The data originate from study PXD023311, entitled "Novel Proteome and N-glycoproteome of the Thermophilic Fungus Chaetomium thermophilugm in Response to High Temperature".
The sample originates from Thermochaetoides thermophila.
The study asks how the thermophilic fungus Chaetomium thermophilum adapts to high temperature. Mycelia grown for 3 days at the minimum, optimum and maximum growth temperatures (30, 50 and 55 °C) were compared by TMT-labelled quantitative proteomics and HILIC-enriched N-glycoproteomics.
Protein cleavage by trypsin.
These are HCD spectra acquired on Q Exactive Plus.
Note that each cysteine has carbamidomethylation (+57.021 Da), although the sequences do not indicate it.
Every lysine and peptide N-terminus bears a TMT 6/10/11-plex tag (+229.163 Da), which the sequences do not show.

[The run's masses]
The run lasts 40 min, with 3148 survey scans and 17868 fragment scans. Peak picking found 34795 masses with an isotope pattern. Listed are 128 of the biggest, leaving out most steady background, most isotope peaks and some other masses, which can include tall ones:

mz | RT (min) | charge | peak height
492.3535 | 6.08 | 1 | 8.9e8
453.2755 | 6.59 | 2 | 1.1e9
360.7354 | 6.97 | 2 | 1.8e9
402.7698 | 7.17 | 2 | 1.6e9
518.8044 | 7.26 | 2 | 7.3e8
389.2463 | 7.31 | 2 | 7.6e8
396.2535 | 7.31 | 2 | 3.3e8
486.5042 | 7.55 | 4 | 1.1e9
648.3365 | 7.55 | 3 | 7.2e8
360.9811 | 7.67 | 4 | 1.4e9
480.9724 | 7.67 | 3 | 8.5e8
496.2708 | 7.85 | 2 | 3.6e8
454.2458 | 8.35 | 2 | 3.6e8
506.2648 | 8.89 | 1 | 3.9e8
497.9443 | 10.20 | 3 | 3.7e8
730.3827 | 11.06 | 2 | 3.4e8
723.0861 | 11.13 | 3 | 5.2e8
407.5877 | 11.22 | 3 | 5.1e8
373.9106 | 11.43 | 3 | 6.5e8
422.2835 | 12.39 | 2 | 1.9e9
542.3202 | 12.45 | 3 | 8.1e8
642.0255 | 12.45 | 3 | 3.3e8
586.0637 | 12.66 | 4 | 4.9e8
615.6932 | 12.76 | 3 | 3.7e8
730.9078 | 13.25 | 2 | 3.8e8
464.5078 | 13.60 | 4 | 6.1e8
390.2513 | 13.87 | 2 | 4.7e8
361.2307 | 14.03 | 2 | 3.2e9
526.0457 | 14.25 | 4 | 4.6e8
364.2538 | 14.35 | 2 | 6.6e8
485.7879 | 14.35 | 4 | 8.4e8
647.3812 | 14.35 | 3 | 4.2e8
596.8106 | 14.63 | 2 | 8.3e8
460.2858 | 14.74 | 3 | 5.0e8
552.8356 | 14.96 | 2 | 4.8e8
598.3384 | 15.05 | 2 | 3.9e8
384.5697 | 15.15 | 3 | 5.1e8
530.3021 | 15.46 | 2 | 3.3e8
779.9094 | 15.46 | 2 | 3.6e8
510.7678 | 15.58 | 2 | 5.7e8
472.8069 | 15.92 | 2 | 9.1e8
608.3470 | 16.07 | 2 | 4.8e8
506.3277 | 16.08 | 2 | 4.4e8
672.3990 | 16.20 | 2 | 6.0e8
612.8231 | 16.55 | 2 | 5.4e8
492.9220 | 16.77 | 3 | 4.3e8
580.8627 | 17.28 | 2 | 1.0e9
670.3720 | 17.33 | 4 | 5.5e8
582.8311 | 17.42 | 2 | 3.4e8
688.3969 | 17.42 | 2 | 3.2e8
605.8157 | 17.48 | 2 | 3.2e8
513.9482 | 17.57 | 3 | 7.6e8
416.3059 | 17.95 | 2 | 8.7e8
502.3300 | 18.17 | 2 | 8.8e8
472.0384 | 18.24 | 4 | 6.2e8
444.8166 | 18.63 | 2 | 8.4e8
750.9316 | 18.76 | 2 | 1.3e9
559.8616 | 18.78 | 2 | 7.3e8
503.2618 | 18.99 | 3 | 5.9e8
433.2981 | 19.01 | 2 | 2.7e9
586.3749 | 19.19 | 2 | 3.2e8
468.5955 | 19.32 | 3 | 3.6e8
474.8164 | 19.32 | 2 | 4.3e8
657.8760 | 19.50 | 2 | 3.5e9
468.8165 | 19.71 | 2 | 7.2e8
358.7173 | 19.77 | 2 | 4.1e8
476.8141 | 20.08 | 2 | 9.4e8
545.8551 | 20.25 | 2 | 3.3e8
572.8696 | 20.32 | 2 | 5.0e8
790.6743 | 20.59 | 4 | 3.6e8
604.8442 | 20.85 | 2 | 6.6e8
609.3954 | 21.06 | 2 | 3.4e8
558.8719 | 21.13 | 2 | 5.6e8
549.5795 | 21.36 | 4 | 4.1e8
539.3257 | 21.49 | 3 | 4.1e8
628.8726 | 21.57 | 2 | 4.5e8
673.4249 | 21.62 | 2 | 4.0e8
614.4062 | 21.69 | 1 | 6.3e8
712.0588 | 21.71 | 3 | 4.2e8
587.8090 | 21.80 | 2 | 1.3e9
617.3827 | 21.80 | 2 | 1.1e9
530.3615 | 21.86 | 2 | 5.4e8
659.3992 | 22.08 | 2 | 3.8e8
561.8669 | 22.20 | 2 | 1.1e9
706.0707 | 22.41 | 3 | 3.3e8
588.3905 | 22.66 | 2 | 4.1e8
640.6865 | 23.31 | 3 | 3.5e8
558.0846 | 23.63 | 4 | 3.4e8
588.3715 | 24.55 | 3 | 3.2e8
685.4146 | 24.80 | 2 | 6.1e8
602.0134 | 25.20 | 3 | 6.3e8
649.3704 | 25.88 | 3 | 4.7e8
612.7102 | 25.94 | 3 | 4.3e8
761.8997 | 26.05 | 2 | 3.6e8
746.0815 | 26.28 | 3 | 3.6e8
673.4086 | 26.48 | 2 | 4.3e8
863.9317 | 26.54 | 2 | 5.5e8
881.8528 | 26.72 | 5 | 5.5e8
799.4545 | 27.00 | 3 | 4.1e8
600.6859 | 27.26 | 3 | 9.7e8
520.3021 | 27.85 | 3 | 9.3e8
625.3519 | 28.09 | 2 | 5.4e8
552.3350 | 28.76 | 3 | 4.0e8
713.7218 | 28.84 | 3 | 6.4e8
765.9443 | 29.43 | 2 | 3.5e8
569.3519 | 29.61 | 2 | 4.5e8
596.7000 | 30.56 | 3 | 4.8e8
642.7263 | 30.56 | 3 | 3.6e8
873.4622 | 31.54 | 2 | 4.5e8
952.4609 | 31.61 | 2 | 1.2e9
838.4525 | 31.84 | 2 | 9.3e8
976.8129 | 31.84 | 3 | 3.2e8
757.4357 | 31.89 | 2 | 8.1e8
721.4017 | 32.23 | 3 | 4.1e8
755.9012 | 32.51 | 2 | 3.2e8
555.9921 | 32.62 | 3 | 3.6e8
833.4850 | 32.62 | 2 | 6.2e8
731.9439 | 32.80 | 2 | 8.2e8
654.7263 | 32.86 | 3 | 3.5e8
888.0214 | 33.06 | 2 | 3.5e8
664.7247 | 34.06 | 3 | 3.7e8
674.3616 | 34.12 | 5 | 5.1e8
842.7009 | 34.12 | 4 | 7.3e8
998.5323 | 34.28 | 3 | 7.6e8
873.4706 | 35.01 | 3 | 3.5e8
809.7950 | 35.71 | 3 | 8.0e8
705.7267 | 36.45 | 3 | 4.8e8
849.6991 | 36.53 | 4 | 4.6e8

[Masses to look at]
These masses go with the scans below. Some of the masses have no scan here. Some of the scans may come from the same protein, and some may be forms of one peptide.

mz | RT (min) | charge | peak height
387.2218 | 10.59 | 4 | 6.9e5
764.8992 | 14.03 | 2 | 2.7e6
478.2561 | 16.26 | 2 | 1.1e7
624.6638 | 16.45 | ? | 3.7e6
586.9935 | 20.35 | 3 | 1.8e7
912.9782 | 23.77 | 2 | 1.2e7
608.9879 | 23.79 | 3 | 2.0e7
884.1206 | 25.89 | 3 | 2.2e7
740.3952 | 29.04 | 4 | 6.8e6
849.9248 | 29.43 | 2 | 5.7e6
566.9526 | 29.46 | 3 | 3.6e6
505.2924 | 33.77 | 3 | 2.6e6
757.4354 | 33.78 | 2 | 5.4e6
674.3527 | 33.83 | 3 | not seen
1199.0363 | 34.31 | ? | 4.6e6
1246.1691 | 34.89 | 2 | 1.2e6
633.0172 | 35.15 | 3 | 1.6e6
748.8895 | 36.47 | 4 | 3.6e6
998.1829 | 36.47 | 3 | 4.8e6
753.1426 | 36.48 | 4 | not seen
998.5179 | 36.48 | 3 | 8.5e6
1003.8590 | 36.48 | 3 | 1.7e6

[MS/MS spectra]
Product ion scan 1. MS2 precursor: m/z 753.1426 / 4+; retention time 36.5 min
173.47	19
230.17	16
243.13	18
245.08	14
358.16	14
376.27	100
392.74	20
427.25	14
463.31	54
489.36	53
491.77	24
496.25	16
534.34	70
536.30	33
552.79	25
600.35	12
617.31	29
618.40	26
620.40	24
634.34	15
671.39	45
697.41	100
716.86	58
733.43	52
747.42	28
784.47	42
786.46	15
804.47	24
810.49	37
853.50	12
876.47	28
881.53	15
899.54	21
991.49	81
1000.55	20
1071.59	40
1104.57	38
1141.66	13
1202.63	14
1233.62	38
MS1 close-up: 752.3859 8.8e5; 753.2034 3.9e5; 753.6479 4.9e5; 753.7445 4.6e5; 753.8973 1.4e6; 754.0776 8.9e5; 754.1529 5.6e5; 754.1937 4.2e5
Matched peaks:
m/z 376.27: y1
m/z 489.36: y2
m/z 618.40: y3
m/z 733.43: y4
m/z 804.47: y5
m/z 600.35: b3
m/z 671.39: b4
m/z 784.47: b5
m/z 1000.55: b7
m/z 1071.59: b8
m/z 786.46: y5-H2O
m/z 853.50: b6-H2O
m/z 358.16: int(IED)
m/z 230.17: whole tag
Candidates, best first:
1) IEQALSEAM[+15.9949]AQLEIEDSTADELK via the M+1 peak (prob. 0.90)

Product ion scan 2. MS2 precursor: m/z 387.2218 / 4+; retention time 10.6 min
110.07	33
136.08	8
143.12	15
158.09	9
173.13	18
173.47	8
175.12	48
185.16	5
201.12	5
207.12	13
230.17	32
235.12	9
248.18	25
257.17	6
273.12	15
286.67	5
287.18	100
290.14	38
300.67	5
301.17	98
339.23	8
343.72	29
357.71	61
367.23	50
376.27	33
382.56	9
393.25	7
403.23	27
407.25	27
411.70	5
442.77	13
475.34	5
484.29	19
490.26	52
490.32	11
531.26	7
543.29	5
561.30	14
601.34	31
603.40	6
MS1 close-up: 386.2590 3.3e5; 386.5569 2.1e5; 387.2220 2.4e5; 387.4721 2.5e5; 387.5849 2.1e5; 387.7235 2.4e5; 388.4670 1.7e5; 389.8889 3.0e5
Matched peaks:
m/z 175.12: y1
m/z 290.14: y2
m/z 403.23: y3
m/z 490.26: y4
m/z 561.30: y5
m/z 367.23: b1
m/z 601.34: b3
m/z 301.17: b3(2+)
m/z 357.71: b4(2+)
m/z 407.25: b5(2+)
m/z 442.77: b6(2+)
m/z 158.09: y1-NH3
m/z 273.12: y2-NH3
m/z 543.29: y5-H2O
m/z 484.29: b7-H2O(2+)
m/z 339.23: a1
m/z 173.13: int(SL-CO)
m/z 201.12: int(SL)
m/z 207.12: int(PH-CO)
m/z 235.12: int(PH)
m/z 110.07: immonium H
m/z 230.17: whole tag
Candidates, best first:
1) HPHLVATASLDR (prob. 0.99)

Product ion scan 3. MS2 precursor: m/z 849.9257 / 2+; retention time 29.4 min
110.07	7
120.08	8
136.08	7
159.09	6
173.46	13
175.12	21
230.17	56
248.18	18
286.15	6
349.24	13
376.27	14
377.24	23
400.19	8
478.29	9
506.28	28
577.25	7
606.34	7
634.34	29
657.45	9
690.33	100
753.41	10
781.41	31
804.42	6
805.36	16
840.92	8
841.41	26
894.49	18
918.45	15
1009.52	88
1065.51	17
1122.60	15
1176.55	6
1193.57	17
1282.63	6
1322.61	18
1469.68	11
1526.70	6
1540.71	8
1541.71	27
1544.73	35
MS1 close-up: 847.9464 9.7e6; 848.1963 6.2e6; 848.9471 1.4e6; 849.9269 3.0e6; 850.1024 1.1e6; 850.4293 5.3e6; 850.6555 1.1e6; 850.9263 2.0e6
Matched peaks:
m/z 175.12: y1
m/z 577.25: y4
m/z 690.33: y5
m/z 805.36: y6
m/z 918.45: y7
m/z 1065.51: y8
m/z 1193.57: y9
m/z 1322.61: y10
m/z 377.24: b1
m/z 506.28: b2
m/z 634.34: b3
m/z 781.41: b4
m/z 894.49: b5
m/z 1009.52: b6
m/z 1122.60: b7
m/z 1282.63: b8
m/z 286.15: y2-NH3
m/z 400.19: y3-NH3
m/z 1176.55: y9-NH3
m/z 349.24: a1
m/z 478.29: a2
m/z 606.34: a3
m/z 753.41: a4
m/z 840.92: precursor-H2O(2+)
m/z 841.41: precursor-NH3(2+)
m/z 120.08: immonium F
m/z 230.17: whole tag
Candidates, best first:
1) FEQFIDLCNQR (prob. 0.99)

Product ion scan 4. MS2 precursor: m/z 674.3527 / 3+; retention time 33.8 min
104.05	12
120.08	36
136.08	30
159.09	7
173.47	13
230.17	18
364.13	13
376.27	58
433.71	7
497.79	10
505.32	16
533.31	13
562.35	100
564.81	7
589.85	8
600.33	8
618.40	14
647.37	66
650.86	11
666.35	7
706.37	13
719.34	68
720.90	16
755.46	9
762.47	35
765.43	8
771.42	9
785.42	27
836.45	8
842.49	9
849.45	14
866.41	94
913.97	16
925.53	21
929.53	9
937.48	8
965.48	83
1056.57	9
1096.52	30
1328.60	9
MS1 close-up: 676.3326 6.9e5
Matched peaks:
m/z 376.27: y1
m/z 562.35: y2
m/z 762.47: y4
m/z 925.53: y5
m/z 1056.57: y6
m/z 719.34: b5
m/z 866.41: b6
m/z 965.48: b7
m/z 1096.52: b8
m/z 1328.60: b10-H2O
m/z 937.48: a7
m/z 104.05: immonium M
m/z 120.08: immonium F
m/z 136.08: immonium Y
m/z 159.09: immonium W
m/z 230.17: whole tag
Candidates, best first:
1) SAESDFVMYSLWK (prob. 0.99)

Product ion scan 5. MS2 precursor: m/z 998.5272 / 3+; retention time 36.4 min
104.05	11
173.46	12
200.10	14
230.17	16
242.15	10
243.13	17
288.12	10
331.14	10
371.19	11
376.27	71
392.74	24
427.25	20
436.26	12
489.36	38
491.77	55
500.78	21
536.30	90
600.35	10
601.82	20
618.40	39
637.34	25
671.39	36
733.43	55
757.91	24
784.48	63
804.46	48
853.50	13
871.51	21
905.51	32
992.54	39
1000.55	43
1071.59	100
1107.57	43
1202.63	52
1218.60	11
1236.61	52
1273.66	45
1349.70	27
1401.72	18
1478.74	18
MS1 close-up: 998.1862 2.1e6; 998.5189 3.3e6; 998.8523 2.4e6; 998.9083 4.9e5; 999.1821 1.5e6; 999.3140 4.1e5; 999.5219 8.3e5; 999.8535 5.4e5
Matched peaks:
m/z 376.27: y1
m/z 489.36: y2
m/z 618.40: y3
m/z 733.43: y4
m/z 804.46: y5
m/z 905.51: y6
m/z 992.54: y7
m/z 1107.57: y8
m/z 1236.61: y9
m/z 1349.70: y10
m/z 1478.74: y11
m/z 671.39: b4
m/z 784.48: b5
m/z 871.51: b6
m/z 1000.55: b7
m/z 1071.59: b8
m/z 1202.63: b9
m/z 1273.66: b10
m/z 1401.72: b11
m/z 1218.60: y9-H2O
m/z 853.50: b6-H2O
m/z 200.10: int(QA)
m/z 242.15: int(QL)
m/z 243.13: int(LE)
m/z 288.12: int(SEA)
m/z 331.14: int(MAQ)
m/z 371.19: int(QLE)
m/z 104.05: immonium M
m/z 230.17: whole tag
Candidates, best first:
1) IEQALSEAMAQLEIEDSTADELK via the M+1 peak (prob. 0.90)

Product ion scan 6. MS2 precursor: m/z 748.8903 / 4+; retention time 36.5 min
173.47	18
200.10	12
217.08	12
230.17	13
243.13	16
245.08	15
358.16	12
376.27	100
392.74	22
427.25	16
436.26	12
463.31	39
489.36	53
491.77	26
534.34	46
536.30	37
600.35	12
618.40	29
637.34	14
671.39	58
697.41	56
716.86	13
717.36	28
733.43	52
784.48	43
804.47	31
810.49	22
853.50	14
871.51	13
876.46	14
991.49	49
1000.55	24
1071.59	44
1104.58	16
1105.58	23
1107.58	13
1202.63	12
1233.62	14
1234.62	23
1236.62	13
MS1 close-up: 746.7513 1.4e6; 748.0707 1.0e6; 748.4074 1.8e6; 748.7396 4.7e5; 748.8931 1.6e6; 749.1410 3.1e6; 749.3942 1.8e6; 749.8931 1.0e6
Matched peaks:
m/z 376.27: y1
m/z 489.36: y2
m/z 618.40: y3
m/z 733.43: y4
m/z 804.47: y5
m/z 1107.58: y8
m/z 1236.62: y9
m/z 671.39: b4
m/z 784.48: b5
m/z 871.51: b6
m/z 1000.55: b7
m/z 1071.59: b8
m/z 1202.63: b9
m/z 853.50: b6-H2O
m/z 200.10: int(QA)
m/z 217.08: int(SE)
m/z 243.13: int(LE)
m/z 245.08: int(ED)
m/z 358.16: int(IED)
m/z 230.17: whole tag
Candidates, best first:
1) IEQALSEAMAQLEIEDSTADELK (prob. 0.99)

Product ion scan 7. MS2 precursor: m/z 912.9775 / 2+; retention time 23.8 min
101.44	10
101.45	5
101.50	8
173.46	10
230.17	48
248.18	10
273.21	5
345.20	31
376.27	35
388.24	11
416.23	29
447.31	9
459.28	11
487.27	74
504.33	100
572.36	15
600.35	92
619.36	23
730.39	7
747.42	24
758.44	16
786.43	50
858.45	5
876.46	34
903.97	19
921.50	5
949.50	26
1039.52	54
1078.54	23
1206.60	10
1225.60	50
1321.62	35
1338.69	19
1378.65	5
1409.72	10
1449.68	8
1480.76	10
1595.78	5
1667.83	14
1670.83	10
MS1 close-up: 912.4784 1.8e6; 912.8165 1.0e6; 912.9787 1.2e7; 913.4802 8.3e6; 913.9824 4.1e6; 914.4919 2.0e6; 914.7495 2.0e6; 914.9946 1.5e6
Matched peaks:
m/z 376.27: y1
m/z 447.31: y2
m/z 504.33: y3
m/z 619.36: y4
m/z 747.42: y5
m/z 876.46: y6
m/z 1039.52: y7
m/z 1225.60: y8
m/z 1338.69: y9
m/z 1409.72: y10
m/z 1480.76: y11
m/z 345.20: b1
m/z 416.23: b2
m/z 487.27: b3
m/z 600.35: b4
m/z 786.43: b5
m/z 949.50: b6
m/z 1078.54: b7
m/z 1206.60: b8
m/z 1321.62: b9
m/z 1378.65: b10
m/z 1449.68: b11
m/z 730.39: y5-NH3
m/z 858.45: y6-H2O
m/z 388.24: a2
m/z 459.28: a3
m/z 572.36: a4
m/z 758.44: a5
m/z 921.50: a6
m/z 903.97: precursor-H2O(2+)
m/z 230.17: whole tag
Candidates, best first:
1) DAALWYEQDGAK (prob. 0.99)

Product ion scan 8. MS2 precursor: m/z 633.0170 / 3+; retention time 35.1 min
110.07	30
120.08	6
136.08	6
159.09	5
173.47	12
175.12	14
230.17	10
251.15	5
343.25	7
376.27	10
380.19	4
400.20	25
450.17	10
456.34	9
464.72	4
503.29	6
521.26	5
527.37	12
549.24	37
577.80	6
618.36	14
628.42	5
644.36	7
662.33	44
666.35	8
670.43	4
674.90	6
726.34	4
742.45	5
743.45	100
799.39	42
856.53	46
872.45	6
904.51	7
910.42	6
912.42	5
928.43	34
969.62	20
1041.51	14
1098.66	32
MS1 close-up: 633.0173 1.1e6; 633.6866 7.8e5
Matched peaks:
m/z 175.12: y1
m/z 450.17: y3
m/z 549.24: y4
m/z 662.33: y5
m/z 799.39: y6
m/z 400.20: y6(2+)
m/z 928.43: y7
m/z 464.72: y7(2+)
m/z 1041.51: y8
m/z 521.26: y8(2+)
m/z 577.80: y9(2+)
m/z 343.25: b1
m/z 456.34: b2
m/z 527.37: b3
m/z 628.42: b4
m/z 743.45: b5
m/z 856.53: b6
m/z 969.62: b7
m/z 1098.66: b8
m/z 618.36: b9(2+)
m/z 674.90: b10(2+)
m/z 910.42: y7-H2O
m/z 251.15: int(HL)
m/z 380.19: int(LEH)
m/z 110.07: immonium H
m/z 230.17: whole tag
Candidates, best first:
1) LLATDILEHLVCDR (prob. 0.99)

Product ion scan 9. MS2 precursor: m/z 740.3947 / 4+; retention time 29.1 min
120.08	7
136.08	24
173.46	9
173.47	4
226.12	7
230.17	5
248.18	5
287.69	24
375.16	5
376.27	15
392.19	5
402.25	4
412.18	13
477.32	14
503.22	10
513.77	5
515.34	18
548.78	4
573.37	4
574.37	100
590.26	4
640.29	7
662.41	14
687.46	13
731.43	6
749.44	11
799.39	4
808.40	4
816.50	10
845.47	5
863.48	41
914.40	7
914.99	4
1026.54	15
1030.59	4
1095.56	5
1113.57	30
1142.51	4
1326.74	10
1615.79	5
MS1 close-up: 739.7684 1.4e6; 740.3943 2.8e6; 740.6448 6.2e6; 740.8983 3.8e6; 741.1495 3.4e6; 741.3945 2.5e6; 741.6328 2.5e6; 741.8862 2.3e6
Matched peaks: no assignments
Candidates, best first: unassigned

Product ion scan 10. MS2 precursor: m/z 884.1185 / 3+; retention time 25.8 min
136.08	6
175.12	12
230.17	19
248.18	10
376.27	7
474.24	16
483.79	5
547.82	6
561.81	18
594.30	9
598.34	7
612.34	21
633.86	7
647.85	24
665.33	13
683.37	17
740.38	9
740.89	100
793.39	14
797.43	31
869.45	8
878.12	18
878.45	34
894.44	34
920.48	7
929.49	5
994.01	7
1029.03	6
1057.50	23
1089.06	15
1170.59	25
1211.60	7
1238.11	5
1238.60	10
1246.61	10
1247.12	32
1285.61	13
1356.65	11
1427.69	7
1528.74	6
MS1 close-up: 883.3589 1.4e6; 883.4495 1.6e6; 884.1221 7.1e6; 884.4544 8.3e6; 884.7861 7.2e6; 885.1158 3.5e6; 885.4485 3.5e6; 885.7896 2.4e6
Matched peaks:
m/z 175.12: y1
m/z 594.30: y5
m/z 665.33: y6
m/z 793.39: y7
m/z 894.44: y8
m/z 1057.50: y9
m/z 1170.59: y10
m/z 1285.61: y11
m/z 1356.65: y12
m/z 1427.69: y13
m/z 1528.74: y14
m/z 1089.06: y17(2+)
m/z 474.24: b2
m/z 561.81: b5(2+)
m/z 612.34: b6(2+)
m/z 647.85: b7(2+)
m/z 683.37: b8(2+)
m/z 740.89: b9(2+)
m/z 797.43: b10(2+)
m/z 929.49: b12(2+)
m/z 1029.03: b14(2+)
m/z 920.48: b12-H2O(2+)
m/z 878.12: precursor-H2O(3+)
m/z 878.45: precursor-NH3(3+)
m/z 136.08: immonium Y
m/z 230.17: whole tag
Candidates, best first:
1) EDKYQTAADLYTQAANAYR (prob. 0.99)

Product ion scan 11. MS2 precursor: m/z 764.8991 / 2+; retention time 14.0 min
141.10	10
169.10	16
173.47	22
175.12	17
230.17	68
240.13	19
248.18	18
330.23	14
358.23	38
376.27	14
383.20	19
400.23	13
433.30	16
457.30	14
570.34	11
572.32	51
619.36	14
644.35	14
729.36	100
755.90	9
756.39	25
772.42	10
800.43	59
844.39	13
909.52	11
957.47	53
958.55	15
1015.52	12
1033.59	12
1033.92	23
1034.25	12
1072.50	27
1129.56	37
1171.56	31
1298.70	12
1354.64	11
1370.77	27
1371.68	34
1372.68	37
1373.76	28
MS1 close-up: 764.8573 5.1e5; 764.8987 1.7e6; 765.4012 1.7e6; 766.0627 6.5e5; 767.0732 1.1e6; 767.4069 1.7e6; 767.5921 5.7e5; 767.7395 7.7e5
Matched peaks:
m/z 175.12: y1
m/z 400.23: y4
m/z 729.36: y8
m/z 844.39: y9
m/z 957.47: y10
m/z 1072.50: y11
m/z 1171.56: y12
m/z 358.23: b1
m/z 457.30: b2
m/z 572.32: b3
m/z 800.43: b5
m/z 1015.52: b8
m/z 1129.56: b9
m/z 383.20: y4-NH3
m/z 330.23: a1
m/z 755.90: precursor-H2O(2+)
m/z 756.39: precursor-NH3(2+)
m/z 141.10: int(PA-CO)
m/z 169.10: int(PA)
m/z 230.17: whole tag
Candidates, best first:
1) QVDLDGTGNPAGR (prob. 0.99)

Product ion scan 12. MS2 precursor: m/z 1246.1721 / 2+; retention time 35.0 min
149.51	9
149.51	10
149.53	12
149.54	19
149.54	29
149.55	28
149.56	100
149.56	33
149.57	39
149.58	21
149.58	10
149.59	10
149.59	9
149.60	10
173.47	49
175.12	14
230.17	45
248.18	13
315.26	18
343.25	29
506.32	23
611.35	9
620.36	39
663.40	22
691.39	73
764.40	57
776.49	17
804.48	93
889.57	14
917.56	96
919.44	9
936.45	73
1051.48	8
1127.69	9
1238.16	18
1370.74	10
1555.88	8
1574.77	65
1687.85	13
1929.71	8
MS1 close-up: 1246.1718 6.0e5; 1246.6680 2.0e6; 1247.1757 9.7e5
Matched peaks:
m/z 175.12: y1
m/z 764.40: y6
m/z 936.45: y8
m/z 1051.48: y9
m/z 1574.77: y14
m/z 1687.85: y15
m/z 343.25: b1
m/z 506.32: b2
m/z 620.36: b3
m/z 691.39: b4
m/z 804.48: b5
m/z 917.56: b6
m/z 1127.69: b8
m/z 1555.88: b12
m/z 315.26: a1
m/z 663.40: a4
m/z 776.49: a5
m/z 889.57: a6
m/z 230.17: whole tag
Candidates, best first:
1) LYNALLPIALEDGDNFNITR (prob. 0.99)

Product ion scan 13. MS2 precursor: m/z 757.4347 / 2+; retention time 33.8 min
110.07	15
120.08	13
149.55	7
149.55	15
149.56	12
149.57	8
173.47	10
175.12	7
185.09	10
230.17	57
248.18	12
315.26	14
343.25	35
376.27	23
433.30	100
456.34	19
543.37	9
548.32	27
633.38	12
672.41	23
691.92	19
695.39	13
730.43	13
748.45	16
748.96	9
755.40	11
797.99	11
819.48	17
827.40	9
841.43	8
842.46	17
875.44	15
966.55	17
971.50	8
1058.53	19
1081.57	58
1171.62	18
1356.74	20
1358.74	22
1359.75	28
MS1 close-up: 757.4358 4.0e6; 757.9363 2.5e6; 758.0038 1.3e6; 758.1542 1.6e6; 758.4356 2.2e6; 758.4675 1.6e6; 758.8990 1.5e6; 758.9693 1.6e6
Matched peaks:
m/z 376.27: y1
m/z 433.30: y2
m/z 548.32: y3
m/z 695.39: y4
m/z 842.46: y5
m/z 971.50: y6
m/z 1058.53: y7
m/z 1171.62: y8
m/z 343.25: b1
m/z 456.34: b2
m/z 543.37: b3
m/z 672.41: b4
m/z 819.48: b5
m/z 966.55: b6
m/z 1081.57: b7
m/z 315.26: a1
m/z 120.08: immonium F
m/z 230.17: whole tag
Candidates, best first:
1) LLSEFFDGK (prob. 0.99)

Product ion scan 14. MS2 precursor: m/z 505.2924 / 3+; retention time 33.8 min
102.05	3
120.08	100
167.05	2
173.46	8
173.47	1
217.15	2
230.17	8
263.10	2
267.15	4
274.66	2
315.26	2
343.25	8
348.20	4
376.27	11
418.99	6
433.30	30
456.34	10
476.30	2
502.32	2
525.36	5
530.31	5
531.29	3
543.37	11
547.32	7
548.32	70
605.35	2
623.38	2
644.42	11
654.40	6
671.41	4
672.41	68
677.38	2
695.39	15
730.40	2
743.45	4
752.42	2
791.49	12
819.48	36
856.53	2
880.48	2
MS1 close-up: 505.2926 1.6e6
The same neutral mass as scan 13, in a different charge state and at about the same time. Shared peaks include scan 13's b2, b3, b4, b5, y1, y2, y3 and y4.
Matched peaks:
m/z 376.27: y1
m/z 433.30: y2
m/z 217.15: y2(2+)
m/z 548.32: y3
m/z 274.66: y3(2+)
m/z 695.39: y4
m/z 348.20: y4(2+)
m/z 343.25: b1
m/z 456.34: b2
m/z 543.37: b3
m/z 672.41: b4
m/z 819.48: b5
m/z 530.31: y3-H2O
m/z 531.29: y3-NH3
m/z 677.38: y4-H2O
m/z 525.36: b3-H2O
m/z 654.40: b4-H2O
m/z 315.26: a1
m/z 644.42: a4
m/z 791.49: a5
m/z 263.10: int(FD)
m/z 102.05: immonium E
m/z 120.08: immonium F
m/z 230.17: whole tag
Candidates, best first:
1) LLSEFFDGK (prob. 0.99)

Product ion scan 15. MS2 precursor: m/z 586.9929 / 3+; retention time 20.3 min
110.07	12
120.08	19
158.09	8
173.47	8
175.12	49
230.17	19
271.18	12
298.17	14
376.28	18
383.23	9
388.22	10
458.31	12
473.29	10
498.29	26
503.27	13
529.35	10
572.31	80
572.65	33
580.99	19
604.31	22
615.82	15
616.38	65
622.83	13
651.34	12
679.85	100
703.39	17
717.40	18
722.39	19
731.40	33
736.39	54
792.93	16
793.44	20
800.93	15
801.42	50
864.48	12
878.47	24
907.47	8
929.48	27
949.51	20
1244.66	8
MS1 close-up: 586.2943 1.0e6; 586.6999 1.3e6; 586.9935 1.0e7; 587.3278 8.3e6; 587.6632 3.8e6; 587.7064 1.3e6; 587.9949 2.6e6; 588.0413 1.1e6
Matched peaks:
m/z 175.12: y1
m/z 458.31: y4
m/z 529.35: y5
m/z 616.38: y6
m/z 731.40: y7
m/z 878.47: y8
m/z 949.51: y9
m/z 1244.66: y12
m/z 622.83: y12(2+)
m/z 572.31: b8(2+)
m/z 615.82: b9(2+)
m/z 651.34: b10(2+)
m/z 679.85: b11(2+)
m/z 736.39: b12(2+)
m/z 792.93: b13(2+)
m/z 158.09: y1-NH3
m/z 271.18: y2-NH3
m/z 498.29: b2-NH3
m/z 298.17: b3-NH3(2+)
m/z 793.44: b5-NH3
m/z 864.48: b6-NH3
m/z 580.99: precursor-H2O(3+)
m/z 120.08: immonium F
m/z 230.17: whole tag
Candidates, best first:
1) ERPPTAFDSAGLLR (prob. 0.99)

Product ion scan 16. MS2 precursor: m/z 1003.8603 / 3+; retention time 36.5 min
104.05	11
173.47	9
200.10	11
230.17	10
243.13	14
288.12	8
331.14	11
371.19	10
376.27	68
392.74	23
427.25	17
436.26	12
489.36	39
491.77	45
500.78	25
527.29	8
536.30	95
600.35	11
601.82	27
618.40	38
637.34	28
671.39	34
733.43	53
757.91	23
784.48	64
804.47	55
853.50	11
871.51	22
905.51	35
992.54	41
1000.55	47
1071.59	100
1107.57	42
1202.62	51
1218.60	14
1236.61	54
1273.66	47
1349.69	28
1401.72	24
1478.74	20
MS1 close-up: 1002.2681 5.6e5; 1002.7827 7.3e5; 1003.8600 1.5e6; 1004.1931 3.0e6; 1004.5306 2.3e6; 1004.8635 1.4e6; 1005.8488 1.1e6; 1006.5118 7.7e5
Matched peaks:
m/z 376.27: y1
m/z 489.36: y2
m/z 618.40: y3
m/z 733.43: y4
m/z 804.47: y5
m/z 905.51: y6
m/z 992.54: y7
m/z 1107.57: y8
m/z 1236.61: y9
m/z 1349.69: y10
m/z 1478.74: y11
m/z 671.39: b4
m/z 784.48: b5
m/z 871.51: b6
m/z 1000.55: b7
m/z 1071.59: b8
m/z 853.50: b6-H2O
m/z 200.10: int(QA)
m/z 243.13: int(LE)
m/z 288.12: int(SEA)
m/z 371.19: int(QLE)
m/z 104.05: immonium M
m/z 230.17: whole tag
Candidates, best first:
1) IEQALSEAM[+15.9949]AQLEIEDSTADELK via the M+1 peak (prob. 0.90)

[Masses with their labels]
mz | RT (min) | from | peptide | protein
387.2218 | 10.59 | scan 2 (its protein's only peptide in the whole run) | HPHLVATASLDR | DNA damage-binding protein CMR1 (G0SB86) (rests on one peptide)
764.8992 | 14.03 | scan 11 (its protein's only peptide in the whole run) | QVDLDGTGNPAGR | Helicase-like protein (G0S184) (rests on one peptide)
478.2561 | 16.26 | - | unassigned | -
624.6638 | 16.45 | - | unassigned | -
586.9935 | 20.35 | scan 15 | ERPPTAFDSAGLLR | General negative regulator of transcription subunit 1 (G0SAL9)
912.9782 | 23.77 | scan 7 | DAALWYEQDGAK | Vesicular-fusion protein sec17-like protein (G0S051)
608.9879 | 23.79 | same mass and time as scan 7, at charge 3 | DAALWYEQDGAK | Vesicular-fusion protein sec17-like protein (G0S051)
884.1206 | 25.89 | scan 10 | EDKYQTAADLYTQAANAYR | Vesicular-fusion protein sec17-like protein (G0S051)
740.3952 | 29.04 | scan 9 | unassigned | -
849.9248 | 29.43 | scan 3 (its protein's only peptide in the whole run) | FEQFIDLCNQR | FAR1 domain-containing protein (G0S3U9) (rests on one peptide)
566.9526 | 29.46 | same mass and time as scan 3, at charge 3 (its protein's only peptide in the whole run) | FEQFIDLCNQR | FAR1 domain-containing protein (G0S3U9) (rests on one peptide)
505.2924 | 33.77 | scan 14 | LLSEFFDGK | SSB1
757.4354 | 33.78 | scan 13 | LLSEFFDGK | SSB1
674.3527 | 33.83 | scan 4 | SAESDFVMYSLWK | General negative regulator of transcription subunit 1 (G0SAL9)
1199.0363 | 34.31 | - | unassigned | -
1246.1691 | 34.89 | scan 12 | LYNALLPIALEDGDNFNITR | General negative regulator of transcription subunit 1 (G0SAL9)
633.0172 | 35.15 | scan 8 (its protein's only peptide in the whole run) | LLATDILEHLVCDR | Pentatricopeptide repeat-containing protein (G0SDJ7) (rests on one peptide)
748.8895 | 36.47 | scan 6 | IEQALSEAMAQLEIEDSTADELK | SSB1
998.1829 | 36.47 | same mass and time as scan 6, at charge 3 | IEQALSEAMAQLEIEDSTADELK | SSB1
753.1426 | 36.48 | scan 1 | IEQALSEAM[+15.9949]AQLEIEDSTADELK via the M+1 peak | SSB1
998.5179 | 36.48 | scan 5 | IEQALSEAMAQLEIEDSTADELK via the M+1 peak | SSB1
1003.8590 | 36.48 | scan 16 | IEQALSEAM[+15.9949]AQLEIEDSTADELK via the M+1 peak | SSB1

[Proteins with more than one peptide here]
- Scans 1, 5, 6, 13, 14 and 16: 2 peptides of Ribosome-associated molecular chaperone SSB1 (SSB1, G0SCU5, Chaetomium thermophilum). These scans cover residues 353-361 and 575-597 of its 614 residues.
- Scans 4, 12 and 15: 3 peptides of General negative regulator of transcription subunit 1 (CTHT_0042750, G0SAL9, Chaetomium thermophilum). These scans cover residues 379-398, 531-543 and 1982-1995 of its 2193 residues.
- Scans 7 and 10: 2 peptides of Vesicular-fusion protein sec17-like protein (CTHT_0008760, G0S051, Chaetomium thermophilum). These scans cover residues 29-47 and 142-153 of its 291 residues.